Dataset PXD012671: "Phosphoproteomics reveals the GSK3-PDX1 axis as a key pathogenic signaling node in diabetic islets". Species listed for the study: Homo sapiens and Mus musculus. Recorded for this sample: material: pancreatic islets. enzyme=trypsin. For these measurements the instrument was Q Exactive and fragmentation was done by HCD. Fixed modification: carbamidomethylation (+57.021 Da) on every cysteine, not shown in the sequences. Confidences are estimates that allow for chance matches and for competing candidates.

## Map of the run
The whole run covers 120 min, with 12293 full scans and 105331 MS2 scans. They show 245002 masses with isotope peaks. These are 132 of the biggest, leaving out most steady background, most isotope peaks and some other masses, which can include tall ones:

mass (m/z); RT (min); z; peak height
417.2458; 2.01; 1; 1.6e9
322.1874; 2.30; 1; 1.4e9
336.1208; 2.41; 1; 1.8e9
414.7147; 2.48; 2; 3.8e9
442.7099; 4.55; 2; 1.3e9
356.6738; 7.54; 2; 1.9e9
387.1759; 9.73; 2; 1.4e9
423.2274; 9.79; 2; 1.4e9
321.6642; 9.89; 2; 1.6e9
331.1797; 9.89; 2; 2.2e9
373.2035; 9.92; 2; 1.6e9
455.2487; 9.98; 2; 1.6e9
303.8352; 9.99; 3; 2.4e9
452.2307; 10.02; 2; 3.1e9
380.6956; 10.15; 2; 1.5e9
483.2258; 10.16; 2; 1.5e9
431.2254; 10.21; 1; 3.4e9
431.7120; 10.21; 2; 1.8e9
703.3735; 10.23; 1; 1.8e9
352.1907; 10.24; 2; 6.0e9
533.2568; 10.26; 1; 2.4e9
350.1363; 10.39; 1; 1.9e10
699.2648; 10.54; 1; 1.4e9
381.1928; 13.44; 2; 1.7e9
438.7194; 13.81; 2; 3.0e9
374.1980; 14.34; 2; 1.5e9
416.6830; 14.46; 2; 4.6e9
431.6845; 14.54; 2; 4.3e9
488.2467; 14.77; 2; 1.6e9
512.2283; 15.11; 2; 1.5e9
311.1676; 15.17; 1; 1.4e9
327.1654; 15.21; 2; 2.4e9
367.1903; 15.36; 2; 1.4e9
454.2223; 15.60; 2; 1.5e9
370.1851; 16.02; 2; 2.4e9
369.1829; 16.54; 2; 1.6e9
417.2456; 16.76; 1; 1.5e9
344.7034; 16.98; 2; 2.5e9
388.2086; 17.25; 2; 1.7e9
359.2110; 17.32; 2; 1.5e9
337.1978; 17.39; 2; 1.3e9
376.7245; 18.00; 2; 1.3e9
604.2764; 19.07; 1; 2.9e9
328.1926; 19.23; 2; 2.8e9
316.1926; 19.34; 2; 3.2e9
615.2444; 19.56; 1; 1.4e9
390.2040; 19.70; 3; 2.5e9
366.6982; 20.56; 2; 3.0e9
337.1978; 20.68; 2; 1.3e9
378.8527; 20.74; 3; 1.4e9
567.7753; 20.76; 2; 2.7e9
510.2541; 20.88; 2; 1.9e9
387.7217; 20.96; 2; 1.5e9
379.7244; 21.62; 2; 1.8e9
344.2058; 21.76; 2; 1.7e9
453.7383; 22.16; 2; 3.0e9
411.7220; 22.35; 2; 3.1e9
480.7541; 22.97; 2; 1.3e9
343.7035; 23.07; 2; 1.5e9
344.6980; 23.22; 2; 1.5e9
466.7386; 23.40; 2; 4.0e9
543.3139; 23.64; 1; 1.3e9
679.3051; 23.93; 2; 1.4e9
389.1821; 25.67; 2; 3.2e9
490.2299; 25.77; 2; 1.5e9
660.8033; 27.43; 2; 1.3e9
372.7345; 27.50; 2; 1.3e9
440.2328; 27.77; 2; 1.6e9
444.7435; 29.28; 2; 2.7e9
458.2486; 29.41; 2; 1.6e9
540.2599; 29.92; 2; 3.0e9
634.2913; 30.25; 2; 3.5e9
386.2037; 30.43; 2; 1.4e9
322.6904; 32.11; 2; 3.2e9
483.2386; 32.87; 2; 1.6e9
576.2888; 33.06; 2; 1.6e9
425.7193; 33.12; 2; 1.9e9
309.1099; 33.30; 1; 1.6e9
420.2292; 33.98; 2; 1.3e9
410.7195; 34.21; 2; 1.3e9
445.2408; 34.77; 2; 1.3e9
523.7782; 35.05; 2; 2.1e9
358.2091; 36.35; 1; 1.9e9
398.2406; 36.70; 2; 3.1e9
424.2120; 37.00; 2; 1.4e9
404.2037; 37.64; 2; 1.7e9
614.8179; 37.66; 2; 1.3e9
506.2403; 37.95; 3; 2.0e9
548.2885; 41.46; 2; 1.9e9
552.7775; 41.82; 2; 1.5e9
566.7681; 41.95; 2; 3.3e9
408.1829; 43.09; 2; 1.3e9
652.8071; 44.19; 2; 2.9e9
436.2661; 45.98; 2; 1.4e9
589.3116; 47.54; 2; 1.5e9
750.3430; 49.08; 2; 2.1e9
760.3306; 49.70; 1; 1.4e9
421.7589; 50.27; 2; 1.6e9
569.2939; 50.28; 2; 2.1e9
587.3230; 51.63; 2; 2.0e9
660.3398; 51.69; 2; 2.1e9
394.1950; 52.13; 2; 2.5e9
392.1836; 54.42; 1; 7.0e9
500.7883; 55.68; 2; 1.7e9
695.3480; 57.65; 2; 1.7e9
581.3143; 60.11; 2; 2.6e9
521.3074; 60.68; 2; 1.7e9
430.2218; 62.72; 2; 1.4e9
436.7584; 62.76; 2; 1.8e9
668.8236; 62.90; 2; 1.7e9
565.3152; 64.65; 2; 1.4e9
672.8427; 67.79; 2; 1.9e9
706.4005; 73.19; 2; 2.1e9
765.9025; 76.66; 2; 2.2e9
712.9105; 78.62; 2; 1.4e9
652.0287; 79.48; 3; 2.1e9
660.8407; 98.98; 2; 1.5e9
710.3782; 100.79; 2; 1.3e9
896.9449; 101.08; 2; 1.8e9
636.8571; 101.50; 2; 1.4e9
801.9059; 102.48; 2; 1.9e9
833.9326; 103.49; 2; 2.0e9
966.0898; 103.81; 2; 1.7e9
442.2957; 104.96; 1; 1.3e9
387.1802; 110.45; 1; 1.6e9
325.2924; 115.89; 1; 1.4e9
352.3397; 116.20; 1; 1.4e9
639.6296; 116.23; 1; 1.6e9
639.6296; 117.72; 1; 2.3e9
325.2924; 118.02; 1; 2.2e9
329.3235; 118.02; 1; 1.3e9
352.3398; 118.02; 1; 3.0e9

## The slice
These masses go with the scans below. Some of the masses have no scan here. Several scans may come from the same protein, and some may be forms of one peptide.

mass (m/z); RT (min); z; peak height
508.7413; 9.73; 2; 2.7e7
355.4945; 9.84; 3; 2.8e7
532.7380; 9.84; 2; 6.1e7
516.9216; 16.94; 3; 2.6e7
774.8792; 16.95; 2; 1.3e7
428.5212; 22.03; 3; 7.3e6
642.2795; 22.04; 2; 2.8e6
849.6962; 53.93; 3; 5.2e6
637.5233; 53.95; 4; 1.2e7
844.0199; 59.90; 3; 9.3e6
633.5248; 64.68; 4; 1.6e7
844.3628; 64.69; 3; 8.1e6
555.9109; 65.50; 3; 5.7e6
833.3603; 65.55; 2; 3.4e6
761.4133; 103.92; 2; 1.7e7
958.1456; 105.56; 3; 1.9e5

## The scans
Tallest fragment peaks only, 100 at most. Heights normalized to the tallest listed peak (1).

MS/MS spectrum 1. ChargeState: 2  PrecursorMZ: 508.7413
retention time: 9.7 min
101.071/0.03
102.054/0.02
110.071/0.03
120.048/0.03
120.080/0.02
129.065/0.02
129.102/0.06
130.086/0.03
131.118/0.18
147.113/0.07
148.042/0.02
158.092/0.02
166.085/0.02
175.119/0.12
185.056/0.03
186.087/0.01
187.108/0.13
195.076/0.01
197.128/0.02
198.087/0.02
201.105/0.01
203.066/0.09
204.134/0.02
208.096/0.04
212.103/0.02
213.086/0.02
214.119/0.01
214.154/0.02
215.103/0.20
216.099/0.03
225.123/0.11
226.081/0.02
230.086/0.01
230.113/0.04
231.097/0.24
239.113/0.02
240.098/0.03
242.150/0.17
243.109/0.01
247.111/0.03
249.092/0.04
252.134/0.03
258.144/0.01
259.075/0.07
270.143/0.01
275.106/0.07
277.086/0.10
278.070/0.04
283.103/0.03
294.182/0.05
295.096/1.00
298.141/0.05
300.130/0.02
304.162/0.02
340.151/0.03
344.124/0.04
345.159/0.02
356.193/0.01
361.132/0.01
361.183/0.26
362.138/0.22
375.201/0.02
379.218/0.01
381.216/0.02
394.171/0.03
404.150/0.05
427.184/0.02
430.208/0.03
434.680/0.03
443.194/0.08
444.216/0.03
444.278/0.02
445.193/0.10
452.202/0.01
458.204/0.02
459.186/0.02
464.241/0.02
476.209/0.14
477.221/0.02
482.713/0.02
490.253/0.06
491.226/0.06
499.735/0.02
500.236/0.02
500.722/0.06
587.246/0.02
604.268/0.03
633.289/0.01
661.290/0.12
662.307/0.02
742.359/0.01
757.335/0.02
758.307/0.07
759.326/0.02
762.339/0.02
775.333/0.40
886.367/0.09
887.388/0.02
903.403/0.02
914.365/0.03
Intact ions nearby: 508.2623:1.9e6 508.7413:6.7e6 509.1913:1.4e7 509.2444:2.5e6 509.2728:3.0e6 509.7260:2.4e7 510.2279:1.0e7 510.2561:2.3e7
Peak labels: 775.333 y7, 361.183 y3, 242.150 b2, 476.209 y4, 175.119 y1, 661.290 y6, 225.123 b2-NH3, 886.367 y8-NH3, 443.194 y8-H2O^2+, 758.307 y7-NH3, 101.071 Q immonium, 604.268 y5, 458.204 y4-H2O, 300.130 internal-QNG, 459.186 y4-NH3, 102.054 E immonium, 304.162 y2, 214.154 a2, 499.735 precursor-H2O^2+, 158.092 y1-NH3, 587.246 y5-NH3, 452.202 y8^2+, 356.193 b3
Putative peptide: LQNGQN(deam)GER [99%]
Protein: Secretogranin-2 (SCG2, P13521)

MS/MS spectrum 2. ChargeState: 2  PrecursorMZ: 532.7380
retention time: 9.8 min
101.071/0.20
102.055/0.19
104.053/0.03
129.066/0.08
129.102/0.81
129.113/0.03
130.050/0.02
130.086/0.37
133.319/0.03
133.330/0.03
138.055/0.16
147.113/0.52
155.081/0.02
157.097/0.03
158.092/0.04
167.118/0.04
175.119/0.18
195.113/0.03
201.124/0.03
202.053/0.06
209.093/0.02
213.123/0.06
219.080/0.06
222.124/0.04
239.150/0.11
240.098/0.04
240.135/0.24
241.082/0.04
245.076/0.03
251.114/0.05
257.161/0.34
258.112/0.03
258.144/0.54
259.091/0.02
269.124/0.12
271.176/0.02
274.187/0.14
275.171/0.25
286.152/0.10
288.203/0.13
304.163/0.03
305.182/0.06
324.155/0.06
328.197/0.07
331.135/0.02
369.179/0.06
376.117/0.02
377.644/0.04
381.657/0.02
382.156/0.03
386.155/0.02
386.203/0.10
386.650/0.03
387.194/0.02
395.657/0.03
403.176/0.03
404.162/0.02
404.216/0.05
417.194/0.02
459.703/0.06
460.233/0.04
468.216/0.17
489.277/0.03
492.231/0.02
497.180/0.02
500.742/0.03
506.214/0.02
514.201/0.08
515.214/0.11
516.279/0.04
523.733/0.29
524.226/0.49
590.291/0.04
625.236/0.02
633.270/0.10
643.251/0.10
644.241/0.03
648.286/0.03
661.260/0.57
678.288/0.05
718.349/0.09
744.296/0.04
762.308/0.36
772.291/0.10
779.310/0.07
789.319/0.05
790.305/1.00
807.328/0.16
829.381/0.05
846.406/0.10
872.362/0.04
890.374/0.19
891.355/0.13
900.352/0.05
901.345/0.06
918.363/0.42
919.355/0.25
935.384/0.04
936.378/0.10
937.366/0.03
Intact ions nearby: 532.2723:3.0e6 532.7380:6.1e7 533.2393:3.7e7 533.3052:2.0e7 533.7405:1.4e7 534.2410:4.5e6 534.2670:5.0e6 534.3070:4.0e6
Peak labels: 790.305 b6, 129.102 y1-H2O, 661.260 b5, 258.144 y2-NH3, 147.113 y1, 524.226 precursor-NH3^2+, 918.363 b7, 130.086 y1-NH3, 762.308 a6, 257.161 y2-H2O, 523.733 precursor-H2O^2+, 275.171 y2, 101.071 Q immonium, 102.055 a1, 890.374 a7, 468.216 y7^2+, 269.124 b2-NH3, 772.291 b6-H2O, 643.251 b5-H2O, 633.270 a5, 386.203 y3-H2O, 286.152 b2, 901.345 b7-NH3, 459.703 y7-NH3^2+, 900.352 b7-H2O, 404.216 y3, 241.082 internal-EE-H2O, 245.076 internal-DE, 129.113 R immonium, 386.650 b6-H2O^2+, 104.053 M immonium, 403.176 internal-RMD, 395.657 b6^2+, 648.286 y5, 644.241 b5-NH3, 376.117 internal-MDE, 331.135 b5^2+, 259.091 internal-EE, 387.194 y3-NH3, 417.194 b3, 381.657 y6-NH3^2+
Putative peptide: ERMDEEQK [99%]
Protein: Secretogranin-2 (SCG2, P13521)

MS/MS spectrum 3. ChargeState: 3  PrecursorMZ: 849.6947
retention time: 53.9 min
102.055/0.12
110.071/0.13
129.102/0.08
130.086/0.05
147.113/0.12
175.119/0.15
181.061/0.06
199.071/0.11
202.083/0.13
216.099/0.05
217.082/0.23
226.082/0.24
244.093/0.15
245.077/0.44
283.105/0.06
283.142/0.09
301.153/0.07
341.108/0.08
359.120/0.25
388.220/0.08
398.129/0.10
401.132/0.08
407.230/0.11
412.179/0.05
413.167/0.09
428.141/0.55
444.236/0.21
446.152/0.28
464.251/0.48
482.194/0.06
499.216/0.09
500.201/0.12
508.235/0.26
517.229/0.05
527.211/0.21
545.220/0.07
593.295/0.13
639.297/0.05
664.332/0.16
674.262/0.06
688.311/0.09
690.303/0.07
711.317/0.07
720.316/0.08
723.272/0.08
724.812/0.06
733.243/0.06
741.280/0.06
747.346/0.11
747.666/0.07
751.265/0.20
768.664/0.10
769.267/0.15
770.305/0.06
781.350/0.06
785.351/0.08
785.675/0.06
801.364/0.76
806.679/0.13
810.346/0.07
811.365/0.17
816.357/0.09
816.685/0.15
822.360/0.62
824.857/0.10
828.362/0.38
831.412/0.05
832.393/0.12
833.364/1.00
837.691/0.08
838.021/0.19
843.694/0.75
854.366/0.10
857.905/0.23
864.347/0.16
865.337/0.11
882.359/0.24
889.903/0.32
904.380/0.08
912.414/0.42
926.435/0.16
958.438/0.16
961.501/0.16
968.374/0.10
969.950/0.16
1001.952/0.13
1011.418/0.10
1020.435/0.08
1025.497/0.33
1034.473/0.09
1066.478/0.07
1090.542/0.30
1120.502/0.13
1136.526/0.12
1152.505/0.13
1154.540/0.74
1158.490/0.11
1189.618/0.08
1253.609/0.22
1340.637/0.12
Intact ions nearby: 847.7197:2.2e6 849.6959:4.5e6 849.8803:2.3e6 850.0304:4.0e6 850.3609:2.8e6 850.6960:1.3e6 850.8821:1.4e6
Peak labels: 833.364 y13^2+, 801.364 y13-CH4SO^2+, 843.694 precursor-H2O^3+, 828.362 precursor-CH4SO^3+, 889.903 y14^2+, 508.235 y3, 882.359 b8, 226.082 b2-H2O, 857.905 y14-CH4SO^2+, 444.236 y3-CH4SO, 751.265 b7-H2O, 969.950 y16-CH4SO^2+, 926.435 y15-CH4SO^2+, 864.347 b8-H2O, 958.438 y15^2+, 175.119 y1, 244.093 b2, 769.267 b7, 1152.505 y19^2+, 1001.952 y16^2+, 806.679 y20^3+, 1120.502 y19-CH4SO^2+, 110.071 H immonium, 102.055 a1, 865.337 b8-NH3, 824.857 b15-H2O^2+, 1011.418 b18-H2O^2+, 398.129 b4-H2O, 768.664 y19^3+, 854.366 a8, 968.374 y7, 688.311 y5-CH4SO, 1034.473 y17-CH4SO^2+, 720.316 y11^2+, 904.380 y7-CH4SO, 1020.435 b18^2+, 690.303 b12^2+, 711.317 y11-H2O^2+, 1066.478 y17^2+, 781.350 b14-H2O^2+, 741.280 a7, 283.105 b3-H2O, 724.812 b13-H2O^2+, 216.099 a2
Putative peptide: ENGDESHLPERDSLSEEDWM(ox)R [99%]
Protein: Secretogranin-2 (SCG2, P13521)
Another precursor seems to contribute: DENSVELTM(ox)AEGPYK (2+, m/z 849.88): 147.113 y1, 245.077 b2, 359.120 b3, 407.230 y3, 446.152 b4, 464.251 y4, 545.220 b5, 593.295 y5, 664.332 y6, 674.262 b6, 811.365 y7, 912.414 y8, 1025.497 y9, 1154.540 y10, 1253.609 y11, 1340.637 y12

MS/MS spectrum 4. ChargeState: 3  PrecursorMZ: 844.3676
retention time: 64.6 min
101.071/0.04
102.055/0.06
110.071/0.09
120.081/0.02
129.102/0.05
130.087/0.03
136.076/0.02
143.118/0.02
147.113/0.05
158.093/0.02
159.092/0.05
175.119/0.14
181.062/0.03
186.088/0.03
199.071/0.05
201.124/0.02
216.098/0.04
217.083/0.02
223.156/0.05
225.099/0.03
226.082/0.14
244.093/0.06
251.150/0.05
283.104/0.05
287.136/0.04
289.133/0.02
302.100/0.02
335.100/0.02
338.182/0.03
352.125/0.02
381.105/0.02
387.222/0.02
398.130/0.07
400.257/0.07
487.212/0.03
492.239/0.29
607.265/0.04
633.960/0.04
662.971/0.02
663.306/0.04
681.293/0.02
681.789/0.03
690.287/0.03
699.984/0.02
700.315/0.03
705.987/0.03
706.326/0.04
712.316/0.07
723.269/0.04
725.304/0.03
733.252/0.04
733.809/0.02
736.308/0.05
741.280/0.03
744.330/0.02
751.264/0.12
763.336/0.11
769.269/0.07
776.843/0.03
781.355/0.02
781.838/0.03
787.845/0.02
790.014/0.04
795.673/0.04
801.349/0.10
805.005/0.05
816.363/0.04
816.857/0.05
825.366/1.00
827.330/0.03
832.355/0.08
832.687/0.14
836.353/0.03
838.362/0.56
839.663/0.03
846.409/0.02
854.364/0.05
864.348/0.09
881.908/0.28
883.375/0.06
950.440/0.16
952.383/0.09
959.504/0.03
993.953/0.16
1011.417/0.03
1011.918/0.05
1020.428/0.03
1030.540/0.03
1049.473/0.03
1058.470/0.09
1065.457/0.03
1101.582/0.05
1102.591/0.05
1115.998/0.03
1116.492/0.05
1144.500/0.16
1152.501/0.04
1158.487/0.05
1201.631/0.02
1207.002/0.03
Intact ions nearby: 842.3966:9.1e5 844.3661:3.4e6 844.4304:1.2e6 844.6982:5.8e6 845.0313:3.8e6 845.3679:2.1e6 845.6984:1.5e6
Relative to scan 3, the neutral mass is about 15.98 Da lighter. The peaks in common include scan 3's b2, b7, b18^2+ and y1. Shifted by that mass, divided by the ion's charge: scan 3's y7 to 952.383, y11^2+ to 712.316, y13^2+ to 825.366, y14^2+ to 881.908, y15^2+ to 950.440.
Peak labels: 825.366 y13^2+, 838.362 precursor-H2O^3+, 492.239 y3, 881.908 y14^2+, 950.440 y15^2+, 993.953 y16^2+, 1144.500 y19^2+, 226.082 b2-H2O, 175.119 y1, 751.264 b7-H2O, 763.336 y19^3+, 801.349 y20^3+, 952.383 y7, 864.348 b8-H2O, 1058.470 y17^2+, 110.071 H immonium, 712.316 y11^2+, 769.269 b7, 398.130 b4-H2O, 102.055 a1, 244.093 b2, 1011.918 b18-NH3^2+, 199.071 internal-ES-H2O, 283.104 b3-H2O, 736.308 y5, 223.156 internal-HL-CO, 159.092 W immonium, 1116.492 y18^2+ iso1, 251.150 internal-HL, 816.857 y13-NH3^2+, 1152.501 y9, 216.098 a2, 607.265 y4, 816.363 y13-H2O^2+, 741.280 a7, 1020.428 b18^2+, 1011.417 b18-H2O^2+, 1049.473 y17-H2O^2+, 776.843 y12^2+, 725.304 b13-NH3^2+, 225.099 internal-SH, 1115.998 y18^2+, 681.789 b12-NH3^2+, 338.182 internal-SHL, 1065.457 y8, 781.838 b14-NH3^2+, 158.093 y1-NH3, 201.124 internal-SL, 217.083 internal-ES, 681.293 b12-H2O^2+, 302.100 internal-GDE, 289.133 y2-NH3, 744.330 y18^3+, 781.355 b14-H2O^2+, 733.809 b13^2+
Putative peptide: ENGDESHLPERDSLSEEDWMR [99%]
Protein: Secretogranin-2 (SCG2, P13521)

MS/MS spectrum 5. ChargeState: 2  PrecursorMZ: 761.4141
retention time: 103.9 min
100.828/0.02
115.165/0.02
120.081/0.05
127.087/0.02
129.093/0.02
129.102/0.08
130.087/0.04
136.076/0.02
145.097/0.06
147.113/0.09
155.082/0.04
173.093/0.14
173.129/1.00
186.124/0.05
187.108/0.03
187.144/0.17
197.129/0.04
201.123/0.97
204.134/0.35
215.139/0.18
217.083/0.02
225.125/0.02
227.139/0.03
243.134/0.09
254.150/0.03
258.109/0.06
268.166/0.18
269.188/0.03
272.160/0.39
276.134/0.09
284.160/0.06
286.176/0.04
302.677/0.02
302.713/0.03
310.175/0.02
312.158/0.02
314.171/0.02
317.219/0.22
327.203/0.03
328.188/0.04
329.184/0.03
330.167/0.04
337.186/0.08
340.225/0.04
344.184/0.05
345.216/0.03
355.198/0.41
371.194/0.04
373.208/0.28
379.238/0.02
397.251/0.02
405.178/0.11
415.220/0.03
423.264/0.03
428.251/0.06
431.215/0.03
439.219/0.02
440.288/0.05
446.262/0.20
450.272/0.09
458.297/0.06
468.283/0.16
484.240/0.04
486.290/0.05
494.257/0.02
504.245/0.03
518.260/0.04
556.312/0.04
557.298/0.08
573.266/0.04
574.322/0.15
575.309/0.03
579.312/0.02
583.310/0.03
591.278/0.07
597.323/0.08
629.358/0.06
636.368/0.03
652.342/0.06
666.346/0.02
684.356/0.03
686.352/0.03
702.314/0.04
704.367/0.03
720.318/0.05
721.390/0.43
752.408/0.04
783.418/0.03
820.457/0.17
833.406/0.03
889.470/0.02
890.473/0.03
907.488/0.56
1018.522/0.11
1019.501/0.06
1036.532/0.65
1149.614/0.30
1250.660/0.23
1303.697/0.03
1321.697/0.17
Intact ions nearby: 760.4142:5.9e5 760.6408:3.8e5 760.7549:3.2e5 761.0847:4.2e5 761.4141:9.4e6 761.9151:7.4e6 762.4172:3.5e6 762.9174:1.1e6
Peak labels: 173.129 a2, 201.123 b2, 1036.532 y9, 907.488 y8, 721.390 y6, 355.198 b4-H2O, 272.160 b3, 204.134 y2, 1149.614 y10, 373.208 b4, 1250.660 y11, 317.219 y3, 446.262 y4, 268.166 internal-LAT-H2O, 215.139 internal-TL, 187.144 internal-TL-CO, 1321.697 y12, 820.457 y7, 468.283 b5-H2O, 574.322 y5, 173.093 internal-AT, 405.178 internal-FQE, 1018.522 y9-H2O, 276.134 internal-FQ, 243.134 internal-LE, 147.113 y1, 129.102 y1-H2O, 597.323 b6-H2O, 557.298 y5-NH3, 1019.501 y9-NH3, 145.097 internal-AT-CO, 258.109 internal-QE, 652.342 y12-H2O^2+, 458.297 a5, 428.251 y4-H2O, 486.290 b5, 120.081 F immonium, 344.184 internal-TLE, 186.124 y2-H2O, 518.260 internal-FQEL, 286.176 internal-LAT, 752.408 precursor-H2O^2+, 556.312 y5-H2O, 197.129 internal-TL-H2O, 371.194 internal-QEL, 330.167 internal-LES, 130.087 y1-NH3, 155.082 internal-AT-H2O, 1303.697 y12-H2O, 415.220 internal-ATLE, 704.367 y6-NH3, 254.150 b3-H2O, 783.418 b8-H2O, 575.309 y10^2+, 504.245 internal-VFQE, 187.108 y2-NH3, 431.215 internal-TLES, 684.356 b7-H2O, 345.216 a4, 217.083 internal-ES, 225.125 internal-LE-H2O, 312.158 internal-LES-H2O, 889.470 y8-H2O
Putative peptide: SLATLESVFQELGK [99%]
Protein: Secretogranin-2 (SCG2, P13521)

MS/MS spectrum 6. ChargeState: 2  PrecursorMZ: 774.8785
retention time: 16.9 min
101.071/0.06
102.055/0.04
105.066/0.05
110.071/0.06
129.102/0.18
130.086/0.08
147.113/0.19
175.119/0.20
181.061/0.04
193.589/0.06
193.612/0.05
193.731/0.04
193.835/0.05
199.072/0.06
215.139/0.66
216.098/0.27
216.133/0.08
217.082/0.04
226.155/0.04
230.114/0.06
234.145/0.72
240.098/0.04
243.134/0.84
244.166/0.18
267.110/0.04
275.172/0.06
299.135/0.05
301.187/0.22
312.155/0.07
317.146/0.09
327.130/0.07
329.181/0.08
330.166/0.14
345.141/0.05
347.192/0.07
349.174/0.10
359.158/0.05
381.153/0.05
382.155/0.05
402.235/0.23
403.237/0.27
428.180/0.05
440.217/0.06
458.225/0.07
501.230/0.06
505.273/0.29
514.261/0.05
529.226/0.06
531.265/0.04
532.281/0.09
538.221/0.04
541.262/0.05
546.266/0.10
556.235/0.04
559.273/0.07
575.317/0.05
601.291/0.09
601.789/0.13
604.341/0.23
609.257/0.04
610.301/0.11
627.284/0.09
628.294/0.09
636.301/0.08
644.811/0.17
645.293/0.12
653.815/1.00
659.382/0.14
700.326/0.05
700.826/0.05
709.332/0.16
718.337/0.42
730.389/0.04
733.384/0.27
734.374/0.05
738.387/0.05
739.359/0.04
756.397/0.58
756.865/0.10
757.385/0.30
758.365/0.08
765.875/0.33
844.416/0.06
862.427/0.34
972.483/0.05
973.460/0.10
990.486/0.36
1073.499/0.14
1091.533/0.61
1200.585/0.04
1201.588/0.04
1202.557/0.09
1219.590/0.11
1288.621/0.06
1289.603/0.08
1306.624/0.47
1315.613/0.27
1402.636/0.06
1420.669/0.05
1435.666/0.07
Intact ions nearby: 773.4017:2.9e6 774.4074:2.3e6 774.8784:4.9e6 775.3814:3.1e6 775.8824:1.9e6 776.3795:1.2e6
Peak labels: 653.815 y11^2+, 243.134 b2, 234.145 y2, 215.139 a2, 1091.533 y9, 1306.624 y11, 718.337 y12^2+, 990.486 y8, 862.427 y7, 765.875 precursor-H2O^2+, 505.273 y4, 1315.613 b11, 216.098 internal-SQ, 733.384 y6, 604.341 y5, 147.113 y1, 129.102 y1-H2O, 644.811 y11-H2O^2+, 709.332 y12-H2O^2+, 330.166 b3, 601.789 y10-NH3^2+, 610.301 y10^2+, 1219.590 y10, 546.266 y9^2+, 349.174 y3, 973.460 y8-NH3, 317.146 internal-SQT, 1202.557 y10-NH3, 601.291 y10-H2O^2+, 1289.603 y11-NH3, 216.133 y2-H2O, 130.086 y1-NH3, 458.225 b4, 327.130 internal-ESQ-H2O, 1435.666 y12, 312.155 b3-H2O, 559.273 b5, 1402.636 b12, 230.114 internal-QT, 101.071 Q immonium, 844.416 y7-H2O, 440.217 b4-H2O, 1288.621 y11-H2O, 199.072 internal-ES-H2O, 541.262 b5-H2O, 514.261 internal-EEVR, 359.158 internal-TQE, 972.483 y8-H2O, 299.135 internal-SQT-H2O, 345.141 internal-ESQ, 102.055 E immonium, 1201.588 y10-H2O, 1200.585 b10, 217.082 internal-ES
Putative peptide: IESQTQEEVRDSK [99%]
Protein: Secretogranin-2 (SCG2, P13521)

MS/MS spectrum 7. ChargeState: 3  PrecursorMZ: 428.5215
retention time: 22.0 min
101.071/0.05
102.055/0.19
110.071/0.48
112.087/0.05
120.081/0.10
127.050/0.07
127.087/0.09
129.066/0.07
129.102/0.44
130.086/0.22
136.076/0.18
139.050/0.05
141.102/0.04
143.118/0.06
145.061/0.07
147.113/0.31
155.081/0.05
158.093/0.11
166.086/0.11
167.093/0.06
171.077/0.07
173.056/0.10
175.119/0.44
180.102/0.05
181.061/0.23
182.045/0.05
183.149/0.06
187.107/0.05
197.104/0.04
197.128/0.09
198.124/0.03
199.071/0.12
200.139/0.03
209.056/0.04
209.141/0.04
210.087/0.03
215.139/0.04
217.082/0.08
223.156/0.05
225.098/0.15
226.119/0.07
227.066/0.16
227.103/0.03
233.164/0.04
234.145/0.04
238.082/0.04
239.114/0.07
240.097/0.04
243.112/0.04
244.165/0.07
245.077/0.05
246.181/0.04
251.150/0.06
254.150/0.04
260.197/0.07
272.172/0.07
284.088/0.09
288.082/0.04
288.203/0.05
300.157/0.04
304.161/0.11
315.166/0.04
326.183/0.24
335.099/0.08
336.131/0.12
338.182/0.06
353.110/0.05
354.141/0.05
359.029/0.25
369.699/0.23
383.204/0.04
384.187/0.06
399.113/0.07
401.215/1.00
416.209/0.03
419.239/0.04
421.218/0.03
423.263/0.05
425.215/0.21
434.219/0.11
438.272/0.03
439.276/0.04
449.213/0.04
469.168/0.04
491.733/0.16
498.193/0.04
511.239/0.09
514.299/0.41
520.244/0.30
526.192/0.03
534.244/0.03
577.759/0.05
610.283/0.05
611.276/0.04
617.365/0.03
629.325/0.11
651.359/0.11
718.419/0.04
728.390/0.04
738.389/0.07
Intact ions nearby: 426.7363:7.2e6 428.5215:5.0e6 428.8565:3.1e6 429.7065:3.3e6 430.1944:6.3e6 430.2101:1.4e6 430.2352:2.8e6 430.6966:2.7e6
Peak labels: 401.215 y3, 110.071 H immonium, 175.119 y1, 514.299 y4, 520.244 y9^2+, 326.183 y5^2+, 369.699 y6^2+, 425.215 y7-H2O^2+, 102.055 a1, 227.066 b2-H2O, 491.733 y8^2+, 225.098 internal-SH, 336.131 internal-ESH-H2O, 651.359 y5, 434.219 y7^2+, 304.161 y2, 158.093 y1-NH3, 173.056 internal-N(deam)G, 511.239 y9-H2O^2+, 284.088 b3-H2O, 217.082 a2, 145.061 internal-N(deam)G-CO, 738.389 y6, 399.113 b4-H2O, 251.150 internal-HL, 384.187 y3-NH3, 338.182 internal-SHL, 223.156 internal-HL-CO, 354.141 internal-ESH, 245.077 b2, 577.759 y10^2+, 112.087 R-NH3 immonium, 288.082 internal-N(deam)GD, 469.168 internal-DESH, 197.104 internal-SH-CO, 383.204 y3-H2O, 227.103 internal-PE
Putative peptide: EN(deam)GDESHLPER [99%]
Protein: Secretogranin-2 (SCG2, P13521)

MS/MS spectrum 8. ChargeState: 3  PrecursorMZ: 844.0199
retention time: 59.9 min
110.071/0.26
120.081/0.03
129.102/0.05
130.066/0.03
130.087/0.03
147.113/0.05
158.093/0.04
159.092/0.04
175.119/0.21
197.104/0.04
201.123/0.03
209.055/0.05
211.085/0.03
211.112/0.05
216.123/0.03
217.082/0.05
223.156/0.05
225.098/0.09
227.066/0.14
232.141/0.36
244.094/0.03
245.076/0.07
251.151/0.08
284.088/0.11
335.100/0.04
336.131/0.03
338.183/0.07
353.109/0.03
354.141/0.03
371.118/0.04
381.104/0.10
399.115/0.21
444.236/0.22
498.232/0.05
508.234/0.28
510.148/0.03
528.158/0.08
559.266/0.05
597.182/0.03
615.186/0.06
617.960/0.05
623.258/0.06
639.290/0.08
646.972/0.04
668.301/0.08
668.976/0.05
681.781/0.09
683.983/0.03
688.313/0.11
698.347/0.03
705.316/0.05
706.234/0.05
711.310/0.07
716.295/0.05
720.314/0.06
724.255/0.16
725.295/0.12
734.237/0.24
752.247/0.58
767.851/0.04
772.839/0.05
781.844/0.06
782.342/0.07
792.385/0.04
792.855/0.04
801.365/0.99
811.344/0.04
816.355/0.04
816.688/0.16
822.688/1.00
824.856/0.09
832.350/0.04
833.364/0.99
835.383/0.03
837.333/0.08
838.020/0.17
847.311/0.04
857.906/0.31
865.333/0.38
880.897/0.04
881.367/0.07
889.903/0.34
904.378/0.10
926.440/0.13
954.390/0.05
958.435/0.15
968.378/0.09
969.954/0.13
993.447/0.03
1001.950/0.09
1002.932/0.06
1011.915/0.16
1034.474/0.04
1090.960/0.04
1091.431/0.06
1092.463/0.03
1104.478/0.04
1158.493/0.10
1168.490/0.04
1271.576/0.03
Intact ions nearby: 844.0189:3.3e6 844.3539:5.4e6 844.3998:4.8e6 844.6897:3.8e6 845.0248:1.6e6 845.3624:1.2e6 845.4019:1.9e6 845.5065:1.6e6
Peak labels: 822.688 precursor-CH4SO^3+, 801.365 y13-CH4SO^2+, 833.364 y13^2+, 752.247 b7, 865.333 b8, 889.903 y14^2+, 857.906 y14-CH4SO^2+, 508.234 y3, 110.071 H immonium, 734.237 b7-H2O, 444.236 y3-CH4SO, 399.115 b4, 175.119 y1, 838.020 precursor-H2O^3+, 724.255 a7, 1011.915 b18^2+, 958.435 y15^2+, 227.066 b2, 926.440 y15-CH4SO^2+, 969.954 y16-CH4SO^2+, 725.295 b13^2+, 688.313 y11-CH4SO^2+, 284.088 b3, 381.104 b4-H2O, 904.378 y7-CH4SO, 1001.950 y16^2+, 968.378 y7, 681.781 b12^2+, 824.856 y13-NH3^2+, 225.098 internal-SH, 837.333 a8, 251.151 internal-HL, 528.158 b5, 881.367 b16-NH3^2+, 711.310 y11-H2O^2+, 782.342 b14^2+ iso1, 245.076 internal-DE, 338.183 internal-SHL, 615.186 b6, 720.314 y11^2+, 623.258 y4, 781.844 b14^2+, 1091.431 b10, 223.156 internal-HL-CO, 498.232 internal-PERD, 954.390 b17^2+, 716.295 b13-H2O^2+, 209.055 b2-H2O, 559.266 y4-CH4SO, 217.082 internal-ES, 772.839 b14-H2O^2+, 880.897 y14-H2O^2+, 816.355 b15-H2O^2+, 158.093 y1-NH3, 197.104 internal-SH-CO, 371.118 a4, 1168.490 y9, 159.092 W immonium, 354.141 internal-ESH, 336.131 internal-ESH-H2O, 201.123 internal-SL, 510.148 b5-H2O, 597.182 b6-H2O, 698.347 internal-PERDSL
Putative peptide: EN(-nh3)GDESHLPERDSLSEEDWM(ox)R [50%]; or EN(-nh3)GDESHLPERDSLSEEDW(ox)MR [25%]
These differ only in where the modification sits.
Protein: Secretogranin-2 (SCG2, P13521), if the peptide is right

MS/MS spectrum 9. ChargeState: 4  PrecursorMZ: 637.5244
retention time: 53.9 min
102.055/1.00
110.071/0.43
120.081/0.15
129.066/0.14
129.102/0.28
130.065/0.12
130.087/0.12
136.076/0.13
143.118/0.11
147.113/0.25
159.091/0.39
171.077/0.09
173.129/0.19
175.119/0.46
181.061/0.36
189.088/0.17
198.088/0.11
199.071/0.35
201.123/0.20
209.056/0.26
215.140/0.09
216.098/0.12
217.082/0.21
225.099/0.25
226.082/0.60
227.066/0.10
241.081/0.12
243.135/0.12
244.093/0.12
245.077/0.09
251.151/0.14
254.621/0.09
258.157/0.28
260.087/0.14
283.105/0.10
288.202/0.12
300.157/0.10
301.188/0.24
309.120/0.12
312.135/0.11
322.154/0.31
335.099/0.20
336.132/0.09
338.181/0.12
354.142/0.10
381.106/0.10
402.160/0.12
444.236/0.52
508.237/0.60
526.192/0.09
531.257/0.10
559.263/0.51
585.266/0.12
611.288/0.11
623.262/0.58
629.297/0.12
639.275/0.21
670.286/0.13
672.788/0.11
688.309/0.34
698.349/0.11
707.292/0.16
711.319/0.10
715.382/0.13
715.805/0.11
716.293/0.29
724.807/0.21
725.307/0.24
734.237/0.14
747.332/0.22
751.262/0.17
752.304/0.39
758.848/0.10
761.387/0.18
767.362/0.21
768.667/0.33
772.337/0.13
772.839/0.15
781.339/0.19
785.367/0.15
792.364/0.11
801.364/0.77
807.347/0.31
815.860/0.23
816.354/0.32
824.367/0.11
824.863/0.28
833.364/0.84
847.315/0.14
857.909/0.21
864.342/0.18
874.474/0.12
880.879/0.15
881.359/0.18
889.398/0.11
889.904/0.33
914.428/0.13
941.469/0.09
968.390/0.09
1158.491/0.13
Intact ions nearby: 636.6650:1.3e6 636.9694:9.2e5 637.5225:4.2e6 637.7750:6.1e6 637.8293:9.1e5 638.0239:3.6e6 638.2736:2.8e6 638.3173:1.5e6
The same neutral mass as scan 3, in a different charge state and at about the same time. The peaks in common include that scan's b2, y1, y3, y7, y13^2+, y14^2+ and y19^3+.
Peak labels: 102.055 a1, 833.364 y13^2+, 801.364 y13-CH4SO^2+, 226.082 b2-H2O, 508.237 y3, 623.262 y4, 444.236 y3-CH4SO, 559.263 y4-CH4SO, 175.119 y1, 110.071 H immonium, 159.091 W immonium, 752.304 y5, 199.071 internal-ES-H2O, 688.309 y5-CH4SO, 889.904 y14^2+, 768.667 y19^3+, 322.154 y2, 258.157 y2-CH4SO, 824.863 b15-H2O^2+, 225.099 internal-SH, 725.307 b13-NH3^2+, 724.807 b13-H2O^2+, 857.909 y14-CH4SO^2+, 217.082 internal-ES, 201.123 internal-SL, 173.129 internal-SL-CO, 864.342 b8-H2O, 189.088 internal-ES-CO, 751.262 b7-H2O, 251.151 internal-HL, 216.098 a2, 338.181 internal-SHL, 585.266 internal-PERDS, 244.093 b2, 312.135 y4^2+, 824.367 y13-H2O^2+, 698.349 internal-PERDSL, 283.105 b3-H2O, 711.319 y17^3+, 354.142 internal-ESH, 227.066 b2-NH3, 336.132 internal-ESH-H2O, 254.621 y3^2+, 968.390 y7, 245.077 internal-DE
Putative peptide: ENGDESHLPERDSLSEEDWM(ox)R [99%]
Protein: Secretogranin-2 (SCG2, P13521)

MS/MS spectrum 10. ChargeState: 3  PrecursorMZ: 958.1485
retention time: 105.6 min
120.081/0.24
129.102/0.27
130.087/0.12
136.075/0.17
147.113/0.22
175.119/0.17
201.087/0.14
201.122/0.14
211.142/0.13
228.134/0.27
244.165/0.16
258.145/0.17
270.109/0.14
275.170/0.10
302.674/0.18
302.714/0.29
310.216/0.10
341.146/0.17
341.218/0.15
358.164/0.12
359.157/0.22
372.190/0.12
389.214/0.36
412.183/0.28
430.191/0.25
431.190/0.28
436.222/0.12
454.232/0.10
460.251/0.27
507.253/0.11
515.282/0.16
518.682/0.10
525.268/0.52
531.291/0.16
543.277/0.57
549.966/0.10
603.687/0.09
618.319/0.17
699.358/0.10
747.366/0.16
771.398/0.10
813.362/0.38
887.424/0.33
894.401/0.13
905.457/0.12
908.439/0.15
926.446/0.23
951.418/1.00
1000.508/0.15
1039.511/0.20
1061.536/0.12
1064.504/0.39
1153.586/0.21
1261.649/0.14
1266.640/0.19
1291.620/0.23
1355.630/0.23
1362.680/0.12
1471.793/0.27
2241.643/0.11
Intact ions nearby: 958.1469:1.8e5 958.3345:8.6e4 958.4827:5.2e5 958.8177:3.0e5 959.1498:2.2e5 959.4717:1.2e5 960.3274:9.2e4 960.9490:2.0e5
Peak labels: 951.418 y9, 543.277 b6, 525.268 b6-H2O, 1064.504 y10, 389.214 y3, 887.424 y9-CH4SO, 412.183 b5-H2O, 460.251 y4, 228.134 internal-LN, 129.102 y1-H2O, 430.191 b5, 1355.630 b14, 1291.620 y12, 147.113 y1, 359.157 b4, 258.145 y2-NH3, 341.146 b4-H2O, 618.319 y6, 747.366 y7, 531.291 y5, 515.282 a6, 341.218 internal-ILN, 1000.508 y10-CH4SO, 201.087 internal-EA, 270.109 internal-PDG, 201.122 internal-LS, 211.142 internal-LP, 894.401 y8, 372.190 y3-NH3, 130.087 y1-NH3, 275.170 y2
Putative peptide: AGTEALPDGLSVEDILNLLGM(ox)ESAANQK [99%]
Protein: Secretogranin-2 (SCG2, P13521)

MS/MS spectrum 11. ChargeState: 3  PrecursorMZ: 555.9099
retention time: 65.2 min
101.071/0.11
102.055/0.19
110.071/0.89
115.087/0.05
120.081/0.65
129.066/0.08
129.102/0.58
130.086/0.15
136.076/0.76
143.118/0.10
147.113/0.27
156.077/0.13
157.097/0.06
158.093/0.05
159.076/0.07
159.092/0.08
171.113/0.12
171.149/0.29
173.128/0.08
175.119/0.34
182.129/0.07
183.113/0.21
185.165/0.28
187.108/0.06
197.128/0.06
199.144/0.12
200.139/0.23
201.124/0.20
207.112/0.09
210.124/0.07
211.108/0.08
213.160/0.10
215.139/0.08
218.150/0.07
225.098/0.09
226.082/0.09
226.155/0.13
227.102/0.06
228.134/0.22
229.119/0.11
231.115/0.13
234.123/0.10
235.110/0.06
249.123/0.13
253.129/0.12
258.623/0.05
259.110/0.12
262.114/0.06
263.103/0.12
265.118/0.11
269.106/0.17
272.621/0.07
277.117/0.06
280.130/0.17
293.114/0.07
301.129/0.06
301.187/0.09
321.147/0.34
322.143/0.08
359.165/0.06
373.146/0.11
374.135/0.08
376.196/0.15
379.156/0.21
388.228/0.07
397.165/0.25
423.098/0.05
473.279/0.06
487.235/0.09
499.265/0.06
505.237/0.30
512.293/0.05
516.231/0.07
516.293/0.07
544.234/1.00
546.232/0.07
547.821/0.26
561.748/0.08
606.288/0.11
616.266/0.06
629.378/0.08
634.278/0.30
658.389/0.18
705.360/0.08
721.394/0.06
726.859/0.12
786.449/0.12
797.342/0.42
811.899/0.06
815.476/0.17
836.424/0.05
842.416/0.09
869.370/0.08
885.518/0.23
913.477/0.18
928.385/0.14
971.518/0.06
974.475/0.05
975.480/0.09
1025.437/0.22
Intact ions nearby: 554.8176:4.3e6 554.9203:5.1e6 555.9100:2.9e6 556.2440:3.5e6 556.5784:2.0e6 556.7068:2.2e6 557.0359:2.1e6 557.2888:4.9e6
Peak labels: 544.234 b4, 110.071 H immonium, 136.076 Y immonium, 120.081 F immonium, 797.342 y6, 321.147 b5^2+, 175.119 y1, 634.278 y5, 505.237 y4, 397.165 b3, 1025.437 y8, 379.156 b3-H2O, 102.055 E immonium, 269.106 b2, 376.196 y3, 928.385 y7, 101.071 Q immonium, 265.118 internal-YE-CO, 561.748 y9^2+, 272.621 b4^2+, 293.114 internal-YE, 359.165 y3-NH3, 616.266 y5-H2O, 158.093 y1-NH3
Putative peptide: HMQFPPMYEENSR [99%]
Protein: Secretogranin-2 (SCG2, P13521)

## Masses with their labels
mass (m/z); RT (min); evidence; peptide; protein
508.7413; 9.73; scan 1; LQNGQN(deam)GER; SCG2
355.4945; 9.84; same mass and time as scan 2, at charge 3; ERMDEEQK; SCG2
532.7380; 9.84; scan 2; ERMDEEQK; SCG2
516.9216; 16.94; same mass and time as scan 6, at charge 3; IESQTQEEVRDSK; SCG2
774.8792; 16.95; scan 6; IESQTQEEVRDSK; SCG2
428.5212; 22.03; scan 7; EN(deam)GDESHLPER; SCG2
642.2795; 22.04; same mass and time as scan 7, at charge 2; EN(deam)GDESHLPER; SCG2
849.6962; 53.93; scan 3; ENGDESHLPERDSLSEEDWM(ox)R; SCG2
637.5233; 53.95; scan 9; ENGDESHLPERDSLSEEDWM(ox)R; SCG2
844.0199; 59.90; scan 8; EN(-nh3)GDESHLPERDSLSEEDWM(ox)R (only a guess); SCG2, if the peptide is right
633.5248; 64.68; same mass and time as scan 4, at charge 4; ENGDESHLPERDSLSEEDWMR; SCG2
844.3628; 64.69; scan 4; ENGDESHLPERDSLSEEDWMR; SCG2
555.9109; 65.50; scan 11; HMQFPPMYEENSR; SCG2
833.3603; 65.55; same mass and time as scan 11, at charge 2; HMQFPPMYEENSR; SCG2
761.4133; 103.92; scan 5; SLATLESVFQELGK; SCG2
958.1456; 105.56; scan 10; AGTEALPDGLSVEDILNLLGM(ox)ESAANQK; SCG2

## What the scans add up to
- Scans 1, 2, 3, 4, 5, 6, 7, 9, 10 and 11: 8 peptides of Secretogranin-2 (SCG2, P13521). These scans cover residues 92-112, 163-175, 194-207, 217-224, 257-269, 326-334 and 422-449 of its 617 residues. Scan 8 may belong here too.